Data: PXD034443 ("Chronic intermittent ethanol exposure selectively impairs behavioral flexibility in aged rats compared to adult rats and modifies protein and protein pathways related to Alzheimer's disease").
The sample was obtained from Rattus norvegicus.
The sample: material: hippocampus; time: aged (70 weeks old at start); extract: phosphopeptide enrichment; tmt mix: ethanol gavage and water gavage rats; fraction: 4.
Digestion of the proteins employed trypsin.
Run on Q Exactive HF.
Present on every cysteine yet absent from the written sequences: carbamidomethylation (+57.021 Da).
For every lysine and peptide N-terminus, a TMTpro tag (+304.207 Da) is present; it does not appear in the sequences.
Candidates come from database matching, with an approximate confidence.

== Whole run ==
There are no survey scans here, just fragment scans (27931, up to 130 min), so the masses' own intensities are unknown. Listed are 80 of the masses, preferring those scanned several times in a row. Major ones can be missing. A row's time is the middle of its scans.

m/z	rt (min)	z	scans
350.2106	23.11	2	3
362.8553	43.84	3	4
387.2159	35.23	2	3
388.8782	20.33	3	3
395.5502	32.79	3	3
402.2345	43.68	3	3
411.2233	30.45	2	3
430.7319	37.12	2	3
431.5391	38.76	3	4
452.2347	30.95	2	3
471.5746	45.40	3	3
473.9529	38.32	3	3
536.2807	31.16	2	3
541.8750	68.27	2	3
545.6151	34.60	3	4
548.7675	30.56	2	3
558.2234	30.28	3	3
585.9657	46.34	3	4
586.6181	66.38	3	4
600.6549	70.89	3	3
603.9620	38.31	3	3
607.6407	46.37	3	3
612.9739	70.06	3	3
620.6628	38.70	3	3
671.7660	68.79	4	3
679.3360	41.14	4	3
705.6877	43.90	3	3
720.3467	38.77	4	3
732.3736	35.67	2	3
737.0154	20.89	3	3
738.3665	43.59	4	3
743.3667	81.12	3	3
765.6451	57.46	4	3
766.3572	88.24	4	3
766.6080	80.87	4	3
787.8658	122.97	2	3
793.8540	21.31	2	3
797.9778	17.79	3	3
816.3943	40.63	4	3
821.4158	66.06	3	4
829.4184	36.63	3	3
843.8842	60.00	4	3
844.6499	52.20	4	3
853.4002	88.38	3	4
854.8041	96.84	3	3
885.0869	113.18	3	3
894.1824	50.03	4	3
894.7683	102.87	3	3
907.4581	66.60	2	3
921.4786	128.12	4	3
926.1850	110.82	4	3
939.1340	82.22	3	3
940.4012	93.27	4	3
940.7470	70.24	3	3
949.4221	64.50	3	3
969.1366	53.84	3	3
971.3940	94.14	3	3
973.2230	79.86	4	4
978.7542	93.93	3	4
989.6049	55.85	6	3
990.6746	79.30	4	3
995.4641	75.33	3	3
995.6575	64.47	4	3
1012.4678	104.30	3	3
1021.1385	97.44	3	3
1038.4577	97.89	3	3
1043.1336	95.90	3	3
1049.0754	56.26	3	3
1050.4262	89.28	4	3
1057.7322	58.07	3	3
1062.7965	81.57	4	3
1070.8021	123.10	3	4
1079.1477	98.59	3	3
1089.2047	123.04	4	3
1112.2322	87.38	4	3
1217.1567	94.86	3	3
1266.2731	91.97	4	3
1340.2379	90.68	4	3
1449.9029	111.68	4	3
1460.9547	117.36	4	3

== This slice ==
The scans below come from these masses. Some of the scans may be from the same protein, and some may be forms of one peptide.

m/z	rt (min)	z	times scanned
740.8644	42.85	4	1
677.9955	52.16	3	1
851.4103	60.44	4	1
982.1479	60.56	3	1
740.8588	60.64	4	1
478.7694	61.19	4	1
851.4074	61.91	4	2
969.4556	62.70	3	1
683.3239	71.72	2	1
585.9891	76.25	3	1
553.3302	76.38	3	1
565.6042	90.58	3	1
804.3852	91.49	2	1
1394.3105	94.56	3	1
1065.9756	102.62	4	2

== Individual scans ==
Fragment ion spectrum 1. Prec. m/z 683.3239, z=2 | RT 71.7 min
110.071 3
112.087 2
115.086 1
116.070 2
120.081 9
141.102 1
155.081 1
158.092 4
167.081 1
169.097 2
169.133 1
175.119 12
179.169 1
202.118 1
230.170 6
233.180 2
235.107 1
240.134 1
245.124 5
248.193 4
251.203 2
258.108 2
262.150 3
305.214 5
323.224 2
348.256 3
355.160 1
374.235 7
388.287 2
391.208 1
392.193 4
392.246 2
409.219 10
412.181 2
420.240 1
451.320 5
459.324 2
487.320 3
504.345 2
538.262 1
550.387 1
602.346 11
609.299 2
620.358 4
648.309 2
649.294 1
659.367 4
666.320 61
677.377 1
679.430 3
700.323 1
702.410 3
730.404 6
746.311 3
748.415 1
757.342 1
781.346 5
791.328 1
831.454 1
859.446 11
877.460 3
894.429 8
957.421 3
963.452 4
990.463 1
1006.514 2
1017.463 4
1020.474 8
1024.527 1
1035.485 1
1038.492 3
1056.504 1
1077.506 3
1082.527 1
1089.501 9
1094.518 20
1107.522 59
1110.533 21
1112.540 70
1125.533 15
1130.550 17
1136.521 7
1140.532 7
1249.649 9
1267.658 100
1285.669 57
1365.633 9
Top candidate: S(ph)LDGAEFSR, probability 0.99
Source protein: Band 4.1-like protein 1 (Epb41l1, Q9WTP0)
Marked peaks: imm(R-NH3) (112.087) | imm(F) (120.081) | y_1-NH3 (158.092) | y_1 (175.119) | y_2-NH3 (245.124) | int. GAE (258.108) | y_2 (262.150) | tag ion (305.214) | y_3-H2O (391.208) | y_3-NH3 (392.193) | y_3 (409.219) | b_2-H3PO4 (487.320) | y_4 (538.262) | b_3-H3PO4 (602.346) | y_5 (609.299) | y_6-H2O (648.309) | y_6-NH3 (649.294) | b_4-H3PO4 (659.367) | y_6 (666.320) | b_3 (700.323) | b_5-H3PO4 (730.404) | b_4 (757.342) | y_7 (781.346) | b_6-H3PO4 (859.446) | y_8 (894.429) | b_6 (957.421) | b_7-H3PO4 (1006.514) | precursor (1365.633)

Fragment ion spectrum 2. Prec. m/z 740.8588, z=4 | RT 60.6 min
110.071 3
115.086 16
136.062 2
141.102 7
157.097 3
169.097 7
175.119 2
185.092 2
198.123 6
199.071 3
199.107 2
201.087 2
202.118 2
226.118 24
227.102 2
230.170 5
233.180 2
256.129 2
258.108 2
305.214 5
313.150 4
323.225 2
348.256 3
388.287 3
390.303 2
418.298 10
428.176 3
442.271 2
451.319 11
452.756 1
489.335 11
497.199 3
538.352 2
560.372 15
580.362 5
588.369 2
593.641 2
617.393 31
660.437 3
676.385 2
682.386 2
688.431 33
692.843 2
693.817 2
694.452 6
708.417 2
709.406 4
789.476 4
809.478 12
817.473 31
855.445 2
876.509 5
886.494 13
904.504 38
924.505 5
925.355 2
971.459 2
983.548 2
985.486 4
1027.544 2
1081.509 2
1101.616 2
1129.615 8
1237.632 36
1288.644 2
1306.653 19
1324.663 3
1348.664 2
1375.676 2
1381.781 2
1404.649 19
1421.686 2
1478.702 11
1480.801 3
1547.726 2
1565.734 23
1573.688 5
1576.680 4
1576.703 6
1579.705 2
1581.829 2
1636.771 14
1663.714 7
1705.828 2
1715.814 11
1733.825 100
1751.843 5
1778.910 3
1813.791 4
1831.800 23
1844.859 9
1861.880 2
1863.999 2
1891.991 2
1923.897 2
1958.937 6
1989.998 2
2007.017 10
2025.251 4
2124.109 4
Top candidate: LAAGAESPQPAS(ph)GNSPSEDDRSK selected as M+1, probability 0.90
Source protein: Protein kinase C epsilon type (Prkce, P09216)
Marked peaks: int. PA-CO (141.102) | int. SP-CO (157.097) | int. PA (169.097) | int. SP (185.092) | int. PQ-CO (198.123) | int. AE (201.087) | int. PQ (226.118) | int. GAE (258.108) | tag ion (305.214) | int. SPQ (313.150) | a_1 (390.303) | b_1 (418.298) | y_1 (451.319) | b_2 (489.335) | y_2 (538.352) | b_3 (560.372) | b_4 (617.393) | a_5 (660.437) | b_5 (688.431) | y_3 (694.452) | a_6 (789.476) | y_4 (809.478) | b_6 (817.473) | a_7 (876.509) | b_7-H2O (886.494) | b_7 (904.504) | y_5 (924.505) | b_8-H2O (983.548) | a_9 (1101.616) | b_9 (1129.615) | y_8 (1237.632) | y_9-H2O (1306.653) | y_9 (1324.663) | y_10-NH3 (1421.686) | y_11-NH3 (1478.702) | y_14-NH3 (1813.791)

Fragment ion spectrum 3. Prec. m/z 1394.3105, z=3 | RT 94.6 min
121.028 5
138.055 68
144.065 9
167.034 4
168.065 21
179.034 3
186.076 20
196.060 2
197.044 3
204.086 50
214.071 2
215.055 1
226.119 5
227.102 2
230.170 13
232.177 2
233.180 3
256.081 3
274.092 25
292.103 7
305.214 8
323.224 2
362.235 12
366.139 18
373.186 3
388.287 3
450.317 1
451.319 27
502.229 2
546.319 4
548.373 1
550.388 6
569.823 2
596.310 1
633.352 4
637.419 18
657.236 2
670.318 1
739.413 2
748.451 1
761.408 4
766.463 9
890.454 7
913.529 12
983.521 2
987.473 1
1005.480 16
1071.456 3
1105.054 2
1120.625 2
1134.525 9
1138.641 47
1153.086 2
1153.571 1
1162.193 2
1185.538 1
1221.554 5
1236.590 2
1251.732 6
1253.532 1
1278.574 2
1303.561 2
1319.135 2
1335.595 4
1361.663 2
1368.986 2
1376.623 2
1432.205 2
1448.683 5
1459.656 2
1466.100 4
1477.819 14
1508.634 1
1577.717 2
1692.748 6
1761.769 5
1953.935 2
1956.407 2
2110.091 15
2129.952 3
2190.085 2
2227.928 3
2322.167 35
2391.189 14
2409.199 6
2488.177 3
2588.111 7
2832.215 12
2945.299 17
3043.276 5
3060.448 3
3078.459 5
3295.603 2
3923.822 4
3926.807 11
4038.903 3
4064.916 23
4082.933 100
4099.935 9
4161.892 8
Top candidate: GPSSQEDESGGIEDS(ph)PDRGACSTPELPQFESVK, probability 0.99
Source protein: Band 4.1-like protein 1 (Epb41l1, Q9WTP0)
Marked peaks: int. PQ (226.119) | int. PE (227.102) | tag ion (305.214) | b_1 (362.235) | int. PQF (373.186) | y_1 (451.319) | int. PQFE (502.229) | b_3 (546.319) | y_2 (550.388) | y_7++ (569.823) | b_4 (633.352) | y_3 (637.419) | y_10++ (739.413) | y_4-H2O (748.451) | b_5 (761.408) | y_4 (766.463) | b_6 (890.454) | y_5 (913.529) | b_7-H2O (987.473) | b_7 (1005.480) | y_7-H2O (1120.625) | b_8 (1134.525) | y_7 (1138.641) | b_9 (1221.554) | y_8 (1251.732) | b_10 (1278.574) | b_23-H3PO4++ (1303.561) | b_11 (1335.595) | b_12 (1448.683) | y_10 (1477.819) | b_13 (1577.717) | b_14 (1692.748) | b_15-H3PO4 (1761.769) | y_16 (2110.091) | b_18-H3PO4 (2129.952) | b_18 (2227.928) | y_18 (2322.167) | y_19-H3PO4 (2391.189) | b_25-H3PO4 (2832.215) | b_26-H3PO4 (2945.299) | b_26 (3043.276) | y_26-H3PO4 (3078.459)

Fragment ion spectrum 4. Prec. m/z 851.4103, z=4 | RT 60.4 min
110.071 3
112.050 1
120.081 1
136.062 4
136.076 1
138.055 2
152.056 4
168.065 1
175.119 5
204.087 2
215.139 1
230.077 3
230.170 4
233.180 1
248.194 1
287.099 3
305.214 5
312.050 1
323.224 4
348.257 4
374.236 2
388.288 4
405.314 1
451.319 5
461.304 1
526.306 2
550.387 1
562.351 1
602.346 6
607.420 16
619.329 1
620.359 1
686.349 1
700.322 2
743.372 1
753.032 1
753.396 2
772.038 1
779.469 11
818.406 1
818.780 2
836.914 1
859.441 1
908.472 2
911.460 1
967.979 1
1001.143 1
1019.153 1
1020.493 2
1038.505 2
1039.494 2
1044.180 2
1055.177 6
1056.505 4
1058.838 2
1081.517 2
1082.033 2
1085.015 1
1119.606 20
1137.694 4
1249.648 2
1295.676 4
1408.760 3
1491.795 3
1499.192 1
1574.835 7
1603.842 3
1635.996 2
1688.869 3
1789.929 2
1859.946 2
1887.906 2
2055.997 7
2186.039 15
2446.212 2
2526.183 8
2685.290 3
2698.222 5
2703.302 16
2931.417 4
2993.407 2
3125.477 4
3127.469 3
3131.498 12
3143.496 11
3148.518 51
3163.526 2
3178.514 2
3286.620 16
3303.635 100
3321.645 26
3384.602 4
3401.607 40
Against scan 1, the neutral mass is about 2036.98 Da heavier. The peaks in common include scan 1's b_3 and y_1. Moved by the same mass: that scan's y_3 to 2446.212 (y_20 here), y_6 to 2703.302 (y_23 here), y_8 to 2931.417 (y_25 here).
Top candidate: S(ph)LDGAEFSRPASVSENHDAGPDGDKR, probability 0.99
Source protein: Band 4.1-like protein 1 (Epb41l1, Q9WTP0)
Marked peaks: imm(H) (110.071) | imm(F) (120.081) | y_1 (175.119) | tag ion (305.214) | b_3-H3PO4 (602.346) | y_2 (607.420) | y_10++ (686.349) | b_3 (700.322) | y_11++ (743.372) | y_4 (779.469) | b_6-H3PO4 (859.441) | y_8 (1119.606) | b_9-H3PO4 (1249.648) | b_13-H3PO4 (1603.842) | y_15 (1887.906) | y_17 (2055.997) | b_18-H3PO4 (2186.039) | y_20 (2446.212) | b_22-H3PO4 (2526.183) | y_23-H2O (2685.290) | b_24-H3PO4 (2698.222) | y_23 (2703.302) | y_25 (2931.417)

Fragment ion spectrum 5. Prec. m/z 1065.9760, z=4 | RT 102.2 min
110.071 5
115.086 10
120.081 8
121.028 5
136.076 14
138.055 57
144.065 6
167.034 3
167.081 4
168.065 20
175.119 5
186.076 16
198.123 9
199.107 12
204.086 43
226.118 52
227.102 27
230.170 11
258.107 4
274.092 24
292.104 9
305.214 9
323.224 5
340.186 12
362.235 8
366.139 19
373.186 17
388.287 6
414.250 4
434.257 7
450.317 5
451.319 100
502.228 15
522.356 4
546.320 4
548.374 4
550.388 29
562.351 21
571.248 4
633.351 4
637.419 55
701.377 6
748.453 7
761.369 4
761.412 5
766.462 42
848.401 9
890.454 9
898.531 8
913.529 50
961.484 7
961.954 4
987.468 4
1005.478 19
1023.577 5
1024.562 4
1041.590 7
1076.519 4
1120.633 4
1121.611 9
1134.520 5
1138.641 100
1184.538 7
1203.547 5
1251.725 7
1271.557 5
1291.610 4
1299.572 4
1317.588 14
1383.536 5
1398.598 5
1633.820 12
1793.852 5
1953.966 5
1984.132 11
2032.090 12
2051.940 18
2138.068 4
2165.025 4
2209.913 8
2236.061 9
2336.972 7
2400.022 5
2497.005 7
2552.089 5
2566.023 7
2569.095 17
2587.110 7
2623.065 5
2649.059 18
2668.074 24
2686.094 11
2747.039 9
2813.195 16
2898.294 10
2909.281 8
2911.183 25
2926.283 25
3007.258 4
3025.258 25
Against scan 3, this peptide measures about 79.97 Da heavier. The peaks in common include scan 3's b_8, y_1, y_2, y_3, y_4, y_5, y_7 and y_8.
Top candidate: GPSSQEDES(ph)GGIEDS(ph)PDRGACSTPELPQFESVK, probability 0.65; or GPSSQEDES(ph)GGIEDSPDRGACST(ph)PELPQFESVK, probability 0.20; or GPSSQEDES(ph)GGIEDSPDRGACS(ph)TPELPQFESVK, probability 0.10
Source protein: Band 4.1-like protein 1 (Epb41l1, Q9WTP0)
Marked peaks under the best match: imm(F) (120.081) | int. PQ-CO (198.123) | int. TP (199.107) | int. PQ (226.118) | int. PE (227.102) | int. QE (258.107) | tag ion (305.214) | int. PEL (340.186) | b_1 (362.235) | int. PQF (373.186) | y_1 (451.319) | int. PQFE (502.228) | b_3 (546.320) | y_2 (550.388) | b_4 (633.351) | y_3 (637.419) | y_4-H2O (748.453) | b_5 (761.412) | y_4 (766.462) | b_6 (890.454) | y_5 (913.529) | y_24+++ (987.468) | b_7 (1005.478) | y_6-H2O (1023.577) | y_6-NH3 (1024.562) | y_6 (1041.590) | y_7-H2O (1120.633) | y_7-NH3 (1121.611) | b_8 (1134.520) | y_7 (1138.641) | b_9-H3PO4 (1203.547) | y_8 (1251.725) | b_11-H3PO4 (1317.588) | b_23-H2O++ (1383.536) | b_18-H3PO4 (2209.913) | b_23-H3PO4 (2686.094) | b_26-H3PO4 (3025.258)

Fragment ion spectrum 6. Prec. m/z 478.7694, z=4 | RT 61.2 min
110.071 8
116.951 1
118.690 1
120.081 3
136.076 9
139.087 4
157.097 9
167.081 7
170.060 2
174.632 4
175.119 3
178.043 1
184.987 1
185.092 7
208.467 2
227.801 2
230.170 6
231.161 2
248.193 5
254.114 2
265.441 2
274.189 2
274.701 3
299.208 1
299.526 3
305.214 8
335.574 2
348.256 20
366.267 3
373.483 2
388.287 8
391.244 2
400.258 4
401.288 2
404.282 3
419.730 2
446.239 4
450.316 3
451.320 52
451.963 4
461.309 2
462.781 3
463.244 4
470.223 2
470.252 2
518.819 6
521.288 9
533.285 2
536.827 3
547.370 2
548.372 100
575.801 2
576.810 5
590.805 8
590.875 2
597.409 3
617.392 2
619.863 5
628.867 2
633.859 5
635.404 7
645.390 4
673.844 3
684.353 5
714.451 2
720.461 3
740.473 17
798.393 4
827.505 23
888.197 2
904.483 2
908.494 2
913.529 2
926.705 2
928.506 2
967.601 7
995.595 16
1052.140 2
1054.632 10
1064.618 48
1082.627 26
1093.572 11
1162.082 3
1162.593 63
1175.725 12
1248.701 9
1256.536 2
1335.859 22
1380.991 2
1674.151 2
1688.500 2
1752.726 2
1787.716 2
Top candidate: RLPS(ph)SPASPSPK, probability 0.60; or RLPSS(ph)PASPSPK, probability 0.35
Source protein: Band 4.1-like protein 1 (Epb41l1, Q9WTP0)
Marked peaks under the best match: int. SP-CO (157.097) | int. SP-H2O (167.081) | int. SP (185.092) | b_1++ (231.161) | tag ion (305.214) | b_4++ (419.730) | y_1 (451.320) | b_6-H3PO4++ (462.781) | b_5++ (463.244) | y_2 (548.372) | b_8++ (590.805) | y_3-H2O (617.392) | b_10-H3PO4++ (633.859) | y_3 (635.404) | b_10-H2O++ (673.844) | y_4-H2O (714.451) | b_4-H3PO4 (740.473) | b_5-H3PO4 (827.505) | b_7-H3PO4 (995.595) | b_8-H3PO4 (1082.627) | b_7 (1093.572) | b_8-H2O (1162.593)

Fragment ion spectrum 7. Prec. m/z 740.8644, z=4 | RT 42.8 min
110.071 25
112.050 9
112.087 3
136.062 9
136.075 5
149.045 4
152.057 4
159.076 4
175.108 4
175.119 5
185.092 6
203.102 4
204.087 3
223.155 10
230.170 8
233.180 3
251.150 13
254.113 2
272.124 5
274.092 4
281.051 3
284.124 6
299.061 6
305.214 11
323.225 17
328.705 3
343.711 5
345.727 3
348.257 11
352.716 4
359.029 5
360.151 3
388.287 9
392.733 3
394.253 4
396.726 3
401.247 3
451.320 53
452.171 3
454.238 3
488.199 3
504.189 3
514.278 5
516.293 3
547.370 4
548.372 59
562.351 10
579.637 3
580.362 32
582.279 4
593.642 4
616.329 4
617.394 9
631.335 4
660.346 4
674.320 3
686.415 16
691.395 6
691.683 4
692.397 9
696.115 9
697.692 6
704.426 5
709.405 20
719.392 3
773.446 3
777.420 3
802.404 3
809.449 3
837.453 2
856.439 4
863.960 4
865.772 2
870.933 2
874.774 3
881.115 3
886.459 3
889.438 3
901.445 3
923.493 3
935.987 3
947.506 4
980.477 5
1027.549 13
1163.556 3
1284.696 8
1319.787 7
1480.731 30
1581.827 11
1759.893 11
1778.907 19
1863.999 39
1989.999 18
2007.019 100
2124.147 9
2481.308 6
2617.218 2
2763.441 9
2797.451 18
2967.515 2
Top candidate: HLTQQDTRPAEQS(ph)LDM(ox)EEK, probability 0.99
Source protein: Band 4.1-like protein 1 (Epb41l1, Q9WTP0)
Marked peaks: imm(H) (110.071) | imm(R-NH3) (112.087) | tag ion (305.214) | b_3++ (328.705) | b_4++ (392.733) | y_1 (451.320) | int. RPAE (454.238) | b_6++ (514.278) | y_2-H2O (562.351) | y_2 (580.362) | y_3-H2O (691.395) | y_3 (709.405) | y_4 (856.439) | b_6 (1027.549) | b_8 (1284.696) | b_11 (1581.827) | b_13-H3PO4 (1778.907) | b_15-H3PO4 (2007.019)

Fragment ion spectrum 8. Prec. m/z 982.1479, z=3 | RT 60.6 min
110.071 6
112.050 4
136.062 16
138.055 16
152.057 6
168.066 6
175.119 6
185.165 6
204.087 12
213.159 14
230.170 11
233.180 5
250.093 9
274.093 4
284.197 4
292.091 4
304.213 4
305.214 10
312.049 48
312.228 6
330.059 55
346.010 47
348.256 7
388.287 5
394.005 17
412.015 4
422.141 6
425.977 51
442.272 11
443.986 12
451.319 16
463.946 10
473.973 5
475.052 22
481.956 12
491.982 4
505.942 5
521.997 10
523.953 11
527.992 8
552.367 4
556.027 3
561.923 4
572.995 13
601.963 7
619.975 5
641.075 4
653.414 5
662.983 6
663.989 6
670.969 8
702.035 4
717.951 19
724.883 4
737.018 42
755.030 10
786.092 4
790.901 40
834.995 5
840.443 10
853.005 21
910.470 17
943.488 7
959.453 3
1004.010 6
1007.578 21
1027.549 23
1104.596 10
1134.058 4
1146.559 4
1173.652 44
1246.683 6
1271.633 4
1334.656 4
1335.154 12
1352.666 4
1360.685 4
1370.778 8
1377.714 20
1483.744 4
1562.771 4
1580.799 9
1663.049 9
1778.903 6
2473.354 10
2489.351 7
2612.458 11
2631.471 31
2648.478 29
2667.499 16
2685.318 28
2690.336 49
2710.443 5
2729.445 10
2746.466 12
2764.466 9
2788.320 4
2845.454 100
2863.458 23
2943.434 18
Against scan 7, this peptide measures about 16.01 Da lighter. Recurring here: that scan's b_6 and y_1. Moved by the same mass: scan 7's y_4 to 840.443.
Top candidate: HLTQQDT(ph)RPAEQSLDMEEK, probability 0.50; or HLTQQDTRPAEQS(ph)LDMEEK, probability 0.40
Source protein: Band 4.1-like protein 1 (Epb41l1, Q9WTP0)
Marked peaks under the best match: imm(H) (110.071) | tag ion (305.214) | b_1 (442.272) | y_1 (451.319) | y_11++ (790.901) | y_4 (840.443) | y_13-H3PO4++ (910.470) | y_13++ (959.453) | b_15-H3PO4++ (1004.010) | b_6 (1027.549) | b_17-H3PO4++ (1134.058) | y_17-H3PO4++ (1146.559) | y_10 (1483.744) | y_11-H2O (1562.771) | y_11 (1580.799) | b_13-H3PO4 (1778.903)

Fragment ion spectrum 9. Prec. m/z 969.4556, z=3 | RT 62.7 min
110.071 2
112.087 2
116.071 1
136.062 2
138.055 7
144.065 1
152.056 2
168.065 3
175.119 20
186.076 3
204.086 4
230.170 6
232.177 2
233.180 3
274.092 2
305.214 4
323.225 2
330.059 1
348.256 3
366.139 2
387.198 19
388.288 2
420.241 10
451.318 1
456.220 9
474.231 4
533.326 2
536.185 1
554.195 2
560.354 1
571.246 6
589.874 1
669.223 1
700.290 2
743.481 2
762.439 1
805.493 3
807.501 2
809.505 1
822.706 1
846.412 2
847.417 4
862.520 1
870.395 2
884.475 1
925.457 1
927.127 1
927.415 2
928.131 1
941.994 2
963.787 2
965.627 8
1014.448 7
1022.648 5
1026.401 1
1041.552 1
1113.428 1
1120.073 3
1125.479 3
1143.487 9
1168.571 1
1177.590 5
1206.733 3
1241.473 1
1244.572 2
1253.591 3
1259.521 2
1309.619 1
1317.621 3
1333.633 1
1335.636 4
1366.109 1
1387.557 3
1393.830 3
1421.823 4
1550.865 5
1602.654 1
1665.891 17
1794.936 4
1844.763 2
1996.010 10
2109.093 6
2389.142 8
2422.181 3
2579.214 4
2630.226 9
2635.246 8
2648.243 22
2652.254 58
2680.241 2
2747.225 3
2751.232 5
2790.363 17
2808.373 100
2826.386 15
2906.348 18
Top candidate: DLKGPSSQEDESGGIEDS(ph)PDR, probability 0.99
Source protein: Band 4.1-like protein 1 (Epb41l1, Q9WTP0)
Marked peaks: imm(R-NH3) (112.087) | y_1 (175.119) | tag ion (305.214) | y_3 (387.198) | b_1 (420.241) | y_4-H3PO4 (456.220) | b_2 (533.326) | y_4-H2O (536.185) | y_4 (554.195) | b_5++ (560.354) | y_5-H3PO4 (571.246) | y_5 (669.223) | y_6-H3PO4 (700.290) | y_8-H3PO4 (870.395) | y_9-H3PO4 (927.415) | precursor-NH3+++ (963.787) | b_3 (965.627) | y_10-H3PO4 (1014.448) | b_4 (1022.648) | y_11-H3PO4 (1143.487) | b_17-NH3++ (1168.571) | b_6 (1206.733) | y_11 (1241.473) | y_13-H3PO4 (1387.557) | a_8 (1393.830) | b_8 (1421.823) | b_9 (1550.865) | y_15-H3PO4 (1602.654) | b_10 (1665.891) | b_11 (1794.936) | b_14 (1996.010) | b_15 (2109.093) | y_20-H3PO4 (2389.142) | b_18-H3PO4 (2422.181) | precursor (2906.348)

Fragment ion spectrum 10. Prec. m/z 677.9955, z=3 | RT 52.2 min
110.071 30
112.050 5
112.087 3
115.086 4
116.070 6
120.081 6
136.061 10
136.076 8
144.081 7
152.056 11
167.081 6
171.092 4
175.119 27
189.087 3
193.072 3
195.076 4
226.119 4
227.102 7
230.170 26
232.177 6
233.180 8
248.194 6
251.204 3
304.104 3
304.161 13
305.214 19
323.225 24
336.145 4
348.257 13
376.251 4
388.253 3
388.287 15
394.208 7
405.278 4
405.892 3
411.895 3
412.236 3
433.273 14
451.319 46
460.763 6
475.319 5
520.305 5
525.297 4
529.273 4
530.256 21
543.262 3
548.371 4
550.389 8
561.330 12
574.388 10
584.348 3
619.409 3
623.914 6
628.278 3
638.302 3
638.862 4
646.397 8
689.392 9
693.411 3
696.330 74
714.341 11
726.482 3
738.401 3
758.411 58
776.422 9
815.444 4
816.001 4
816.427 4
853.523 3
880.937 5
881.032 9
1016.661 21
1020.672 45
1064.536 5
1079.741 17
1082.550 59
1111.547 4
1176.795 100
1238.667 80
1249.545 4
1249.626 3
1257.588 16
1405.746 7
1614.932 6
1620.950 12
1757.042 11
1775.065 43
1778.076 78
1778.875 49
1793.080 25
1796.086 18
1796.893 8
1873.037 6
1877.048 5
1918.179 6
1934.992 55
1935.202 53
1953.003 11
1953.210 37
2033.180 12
Top candidate: AVVYRETDPS(ph)PEER, probability 0.98
Source protein: Band 4.1-like protein 1 (Epb41l1, Q9WTP0)
Marked peaks: imm(R-NH3) (112.087) | imm(Y) (136.076) | y_1 (175.119) | y_2 (304.161) | tag ion (305.214) | a_1 (348.257) | b_1 (376.251) | b_2 (475.319) | y_4 (530.256) | b_3 (574.388) | y_6-H3PO4 (696.330) | b_8 (1238.667)

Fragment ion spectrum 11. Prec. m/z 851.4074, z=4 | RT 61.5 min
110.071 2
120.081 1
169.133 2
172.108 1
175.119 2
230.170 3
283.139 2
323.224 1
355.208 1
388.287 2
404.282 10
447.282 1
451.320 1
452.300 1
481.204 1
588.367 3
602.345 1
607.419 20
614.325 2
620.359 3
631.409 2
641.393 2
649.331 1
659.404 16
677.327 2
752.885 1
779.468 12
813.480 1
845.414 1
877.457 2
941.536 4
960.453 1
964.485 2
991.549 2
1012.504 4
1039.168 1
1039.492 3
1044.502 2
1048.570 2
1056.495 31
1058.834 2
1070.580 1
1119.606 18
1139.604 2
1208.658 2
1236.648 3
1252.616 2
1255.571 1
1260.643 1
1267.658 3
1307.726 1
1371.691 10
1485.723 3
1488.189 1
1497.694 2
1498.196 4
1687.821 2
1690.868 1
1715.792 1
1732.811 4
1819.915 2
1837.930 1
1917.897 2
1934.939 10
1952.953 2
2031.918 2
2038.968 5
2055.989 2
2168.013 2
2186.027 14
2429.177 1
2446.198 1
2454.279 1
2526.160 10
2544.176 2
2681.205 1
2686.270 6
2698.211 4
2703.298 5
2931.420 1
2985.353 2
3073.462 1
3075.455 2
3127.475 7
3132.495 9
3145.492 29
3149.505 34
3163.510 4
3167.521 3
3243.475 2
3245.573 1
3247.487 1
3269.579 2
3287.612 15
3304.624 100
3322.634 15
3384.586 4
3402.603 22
The same precursor as scan 4. The peaks in common include that scan's y_1, y_2, y_4, y_8, y_17, y_20, y_23 and y_25.
Top candidate: S(ph)LDGAEFSRPASVSENHDAGPDGDKR, probability 0.90; or SLDGAEFSRPAS(ph)VSENHDAGPDGDKR, probability 0.05
Source protein: Band 4.1-like protein 1 (Epb41l1, Q9WTP0)
Marked peaks under the best match: imm(H) (110.071) | imm(F) (120.081) | y_1 (175.119) | b_3-H3PO4 (602.345) | y_2 (607.419) | b_12-H3PO4++ (752.885) | y_4 (779.468) | y_6 (991.549) | y_7 (1048.570) | y_8 (1119.606) | y_10 (1371.691) | y_11 (1485.723) | b_11-H2O (1497.694) | b_14-H3PO4 (1690.868) | b_15-H3PO4 (1819.915) | b_15 (1917.897) | b_16 (2031.918) | y_17-NH3 (2038.968) | y_17 (2055.989) | b_18-H3PO4 (2186.027) | y_20-NH3 (2429.177) | y_20 (2446.198) | b_22-H3PO4 (2526.160) | y_23-NH3 (2686.270) | b_24-H3PO4 (2698.211) | y_23 (2703.298) | y_25 (2931.420) | precursor (3402.603)

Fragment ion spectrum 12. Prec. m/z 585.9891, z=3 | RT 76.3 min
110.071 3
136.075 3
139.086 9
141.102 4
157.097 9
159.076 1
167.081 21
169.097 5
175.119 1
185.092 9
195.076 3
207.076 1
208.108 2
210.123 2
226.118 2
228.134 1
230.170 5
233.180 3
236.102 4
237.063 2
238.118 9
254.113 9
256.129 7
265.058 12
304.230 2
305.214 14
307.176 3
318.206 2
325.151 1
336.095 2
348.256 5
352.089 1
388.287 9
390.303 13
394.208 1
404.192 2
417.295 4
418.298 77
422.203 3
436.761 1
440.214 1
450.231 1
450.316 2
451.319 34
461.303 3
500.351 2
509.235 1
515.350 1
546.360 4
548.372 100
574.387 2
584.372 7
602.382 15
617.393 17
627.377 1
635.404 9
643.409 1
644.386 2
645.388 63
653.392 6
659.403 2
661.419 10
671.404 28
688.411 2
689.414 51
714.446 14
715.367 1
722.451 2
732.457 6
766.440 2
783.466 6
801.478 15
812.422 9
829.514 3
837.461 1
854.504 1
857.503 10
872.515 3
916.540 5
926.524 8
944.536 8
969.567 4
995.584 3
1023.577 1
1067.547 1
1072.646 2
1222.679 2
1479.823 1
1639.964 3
Top candidate: LPSSPASPS(ph)PK, probability 0.70; or LPSSPAS(ph)PSPK, probability 0.25
Source protein: Band 4.1-like protein 1 (Epb41l1, Q9WTP0)
Marked peaks under the best match: int. PA-CO (141.102) | int. PS-CO (157.097) | int. AS (159.076) | int. PS-H2O (167.081) | int. PA (169.097) | int. PS (185.092) | int. PS(ph)-CO (237.063) | int. SPA-H2O (238.118) | int. SPA (256.129) | int. PS(ph) (265.058) | tag ion (305.214) | int. SPS(ph) (352.089) | a_1 (390.303) | b_1 (418.298) | y_6-H3PO4++ (436.761) | int. PSSPA (440.214) | y_5++ (450.231) | y_1 (451.319) | b_2 (515.350) | y_2 (548.372) | a_3 (574.387) | b_3-H2O (584.372) | b_3 (602.382) | y_3-H3PO4 (617.393) | a_4 (661.419) | b_4-H2O (671.404) | b_4 (689.414) | y_4-H3PO4 (714.446) | y_3 (715.367) | y_5-H3PO4 (801.478) | y_4 (812.422) | a_6 (829.514) | b_6 (857.503) | y_6-H3PO4 (872.515) | a_7 (916.540) | b_7-H2O (926.524) | b_7 (944.536) | y_7-H3PO4 (969.567) | b_8-H2O (1023.577) | y_7 (1067.547)

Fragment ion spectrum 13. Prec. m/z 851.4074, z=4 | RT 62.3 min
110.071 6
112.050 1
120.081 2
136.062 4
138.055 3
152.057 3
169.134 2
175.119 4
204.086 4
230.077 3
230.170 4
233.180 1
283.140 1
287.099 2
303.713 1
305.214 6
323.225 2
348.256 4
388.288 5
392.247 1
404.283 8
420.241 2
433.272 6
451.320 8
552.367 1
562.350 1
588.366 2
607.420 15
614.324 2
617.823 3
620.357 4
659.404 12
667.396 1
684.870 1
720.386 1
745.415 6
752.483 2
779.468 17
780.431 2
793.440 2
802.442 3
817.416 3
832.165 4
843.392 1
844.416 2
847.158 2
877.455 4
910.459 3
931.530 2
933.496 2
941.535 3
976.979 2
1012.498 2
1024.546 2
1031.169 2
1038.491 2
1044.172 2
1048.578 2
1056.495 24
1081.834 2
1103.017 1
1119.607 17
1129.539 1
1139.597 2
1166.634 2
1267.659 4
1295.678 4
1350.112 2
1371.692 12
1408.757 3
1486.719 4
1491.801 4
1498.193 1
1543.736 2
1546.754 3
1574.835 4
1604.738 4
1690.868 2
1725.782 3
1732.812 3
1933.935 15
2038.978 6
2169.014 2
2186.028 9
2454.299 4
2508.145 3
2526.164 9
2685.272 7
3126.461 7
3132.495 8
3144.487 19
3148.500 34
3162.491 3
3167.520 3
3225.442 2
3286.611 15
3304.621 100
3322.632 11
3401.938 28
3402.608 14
The same precursor as scan 11. A modification may sit on another residue here, which would move the fragments between the two sites. The peaks in common include that scan's y_1, y_2, y_4, y_7, y_8 and y_10.
Top candidate: SLDGAEFSRPASVS(ph)ENHDAGPDGDKR, probability 0.50; or SLDGAEFSRPAS(ph)VSENHDAGPDGDKR, probability 0.40
Source protein: Band 4.1-like protein 1 (Epb41l1, Q9WTP0)
Marked peaks under the best match: imm(H) (110.071) | imm(F) (120.081) | y_1 (175.119) | tag ion (305.214) | b_1 (392.247) | y_2 (607.420) | y_9++ (617.823) | b_3 (620.357) | int. DGDK (720.386) | y_4 (779.468) | precursor-NH3++++ (847.158) | b_6 (877.455) | b_15-H3PO4++ (910.459) | y_7 (1048.578) | y_8 (1119.607) | b_9 (1267.659) | y_10 (1371.692) | b_14-H3PO4 (1690.868) | b_18-H3PO4 (2186.028) | y_20-H2O (2508.145) | y_20 (2526.164) | y_23-H3PO4 (2685.272) | precursor (3402.608)

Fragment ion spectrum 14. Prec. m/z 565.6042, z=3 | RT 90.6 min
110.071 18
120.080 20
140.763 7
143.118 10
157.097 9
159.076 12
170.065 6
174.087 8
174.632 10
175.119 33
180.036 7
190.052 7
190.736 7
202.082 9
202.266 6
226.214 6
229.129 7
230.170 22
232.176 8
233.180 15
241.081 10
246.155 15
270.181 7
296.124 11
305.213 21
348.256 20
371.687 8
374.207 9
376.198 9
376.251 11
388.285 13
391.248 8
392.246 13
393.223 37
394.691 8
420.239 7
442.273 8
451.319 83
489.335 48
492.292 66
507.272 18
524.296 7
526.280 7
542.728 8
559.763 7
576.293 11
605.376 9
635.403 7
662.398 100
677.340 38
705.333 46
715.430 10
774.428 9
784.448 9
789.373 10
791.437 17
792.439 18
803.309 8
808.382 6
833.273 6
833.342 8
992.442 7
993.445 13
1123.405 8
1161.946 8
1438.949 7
Top candidate: SDS(ph)ETEGLVFAR, probability 0.98
Source protein: Band 4.1-like protein 1 (Epb41l1, Q9WTP0)
Marked peaks: imm(F) (120.080) | y_1 (175.119) | y_2-NH3 (229.129) | y_2 (246.155) | int. GLV (270.181) | tag ion (305.213) | y_3-NH3 (376.198) | b_1 (392.246) | y_3 (393.223) | y_4 (492.292) | b_2 (507.272) | b_3-H3PO4 (576.293) | y_5 (605.376) | y_6 (662.398) | b_4-H3PO4 (705.333) | y_7 (791.437) | y_7 iso1 (792.439) | b_4 (803.309) | b_7-H3PO4 (992.442)

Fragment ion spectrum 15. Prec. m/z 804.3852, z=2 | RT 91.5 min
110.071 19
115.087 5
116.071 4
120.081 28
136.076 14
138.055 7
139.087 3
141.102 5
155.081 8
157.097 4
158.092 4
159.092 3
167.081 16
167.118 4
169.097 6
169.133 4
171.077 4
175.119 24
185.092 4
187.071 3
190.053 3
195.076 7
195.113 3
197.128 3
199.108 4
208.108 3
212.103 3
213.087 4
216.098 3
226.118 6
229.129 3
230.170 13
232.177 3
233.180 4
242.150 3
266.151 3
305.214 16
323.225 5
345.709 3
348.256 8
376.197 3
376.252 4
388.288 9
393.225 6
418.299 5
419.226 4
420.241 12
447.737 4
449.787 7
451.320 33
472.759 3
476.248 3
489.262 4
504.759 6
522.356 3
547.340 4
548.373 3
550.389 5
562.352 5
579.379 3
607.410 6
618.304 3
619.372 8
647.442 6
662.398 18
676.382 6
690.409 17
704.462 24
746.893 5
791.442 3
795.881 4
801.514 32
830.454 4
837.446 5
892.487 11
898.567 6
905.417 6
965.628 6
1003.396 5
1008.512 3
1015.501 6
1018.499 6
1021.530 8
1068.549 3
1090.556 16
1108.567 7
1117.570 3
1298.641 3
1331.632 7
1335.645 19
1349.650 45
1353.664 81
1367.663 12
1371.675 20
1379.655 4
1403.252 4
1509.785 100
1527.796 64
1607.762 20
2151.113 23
Relative to scan 14, this peptide measures about 87.03 Da lighter. The peaks in common include scan 14's y_1, y_3, y_6 and y_7. Moved by the same mass: scan 14's b_2 to 420.241 (b_1 here).
Top candidate: DS(ph)ETEGLVFAR, probability 0.99
Source protein: Band 4.1-like protein 1 (Epb41l1, Q9WTP0)
Marked peaks: imm(F) (120.081) | y_1-NH3 (158.092) | y_1 (175.119) | y_2-NH3 (229.129) | tag ion (305.214) | y_3-NH3 (376.197) | y_3 (393.225) | b_1 (420.241) | b_2-H3PO4 (489.262) | b_3-H3PO4 (618.304) | y_6 (662.398) | y_7 (791.442) | y_8 (892.487) | b_6-H3PO4 (905.417) | b_6 (1003.396) | b_7-H3PO4 (1018.499) | y_9 (1021.530) | y_10-H3PO4 (1090.556) | b_8-H3PO4 (1117.570) | precursor (1607.762)

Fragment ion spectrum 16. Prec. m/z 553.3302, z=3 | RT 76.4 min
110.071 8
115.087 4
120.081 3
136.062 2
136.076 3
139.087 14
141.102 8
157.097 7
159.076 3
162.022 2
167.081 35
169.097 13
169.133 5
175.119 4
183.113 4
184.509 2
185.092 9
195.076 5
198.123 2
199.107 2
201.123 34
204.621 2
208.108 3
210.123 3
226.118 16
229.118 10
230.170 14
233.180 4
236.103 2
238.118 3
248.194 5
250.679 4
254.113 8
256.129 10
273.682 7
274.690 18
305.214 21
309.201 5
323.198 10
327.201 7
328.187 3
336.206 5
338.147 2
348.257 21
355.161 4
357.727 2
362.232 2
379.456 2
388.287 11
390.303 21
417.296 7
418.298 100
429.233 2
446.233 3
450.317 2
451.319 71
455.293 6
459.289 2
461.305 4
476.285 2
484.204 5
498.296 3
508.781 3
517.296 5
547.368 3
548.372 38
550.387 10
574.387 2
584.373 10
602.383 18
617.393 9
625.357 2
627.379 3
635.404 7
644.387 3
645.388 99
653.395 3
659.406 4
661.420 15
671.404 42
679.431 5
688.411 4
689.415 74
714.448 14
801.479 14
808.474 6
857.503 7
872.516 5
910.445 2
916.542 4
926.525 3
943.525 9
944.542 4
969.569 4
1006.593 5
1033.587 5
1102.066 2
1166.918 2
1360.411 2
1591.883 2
Top candidate: LPSSPASPS(-h2o)PK, probability 0.85
Source protein: Band 4.1-like protein 1 (Epb41l1, Q9WTP0)
Marked peaks: int. PS(-h2o)-CO (139.087) | int. PA-CO (141.102) | int. PS-CO (157.097) | int. AS (159.076) | int. PS(-h2o) (167.081) | int. PA (169.097) | int. PS (185.092) | int. SPS(-h2o)-H2O (236.103) | int. SPA-H2O (238.118) | int. SPS(-h2o) (254.113) | int. SPA (256.129) | y_2++ (274.690) | tag ion (305.214) | y_3++ (309.201) | y_4++ (357.727) | a_1 (390.303) | b_1 (418.298) | y_1 (451.319) | y_7-H2O++ (476.285) | y_2 (548.372) | a_3 (574.387) | b_3-H2O (584.373) | b_3 (602.383) | y_3 (617.393) | a_4 (661.420) | b_4-H2O (671.404) | b_4 (689.415) | y_4 (714.448) | y_5 (801.479) | b_6 (857.503) | y_6 (872.516) | a_7 (916.542) | b_7-H2O (926.525) | b_7 (944.542) | y_7 (969.569)

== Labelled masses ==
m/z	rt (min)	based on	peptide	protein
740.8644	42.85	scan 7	HLTQQDTRPAEQS(ph)LDM(ox)EEK	Epb41l1
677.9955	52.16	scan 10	AVVYRETDPS(ph)PEER	Epb41l1
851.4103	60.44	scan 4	S(ph)LDGAEFSRPASVSENHDAGPDGDKR	Epb41l1
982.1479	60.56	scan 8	HLTQQDT(ph)RPAEQSLDMEEK (site uncertain)	Epb41l1
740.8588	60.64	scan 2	LAAGAESPQPAS(ph)GNSPSEDDRSK selected as M+1	Prkce
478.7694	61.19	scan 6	RLPS(ph)SPASPSPK (site uncertain)	Epb41l1
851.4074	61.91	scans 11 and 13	S(ph)LDGAEFSRPASVSENHDAGPDGDKR (site uncertain)	Epb41l1
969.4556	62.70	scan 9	DLKGPSSQEDESGGIEDS(ph)PDR	Epb41l1
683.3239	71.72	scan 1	S(ph)LDGAEFSR	Epb41l1
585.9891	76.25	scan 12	LPSSPASPS(ph)PK (site uncertain)	Epb41l1
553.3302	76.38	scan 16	LPSSPASPS(-h2o)PK	Epb41l1
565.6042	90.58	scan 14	SDS(ph)ETEGLVFAR	Epb41l1
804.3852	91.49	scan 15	DS(ph)ETEGLVFAR	Epb41l1
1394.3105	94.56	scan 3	GPSSQEDESGGIEDS(ph)PDRGACSTPELPQFESVK	Epb41l1
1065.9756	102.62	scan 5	GPSSQEDES(ph)GGIEDS(ph)PDRGACSTPELPQFESVK (site uncertain)	Epb41l1

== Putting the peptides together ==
- Scans 1, 3, 4, 5, 6, 7, 8, 9, 10, 11, 12, 13, 14, 15 and 16: 10 peptides of Band 4.1-like protein 1 (Epb41l1, Q9WTP0). These scans cover residues 48-66, 430-455, 537-548, 648-695 and 859-872 of its 879 residues.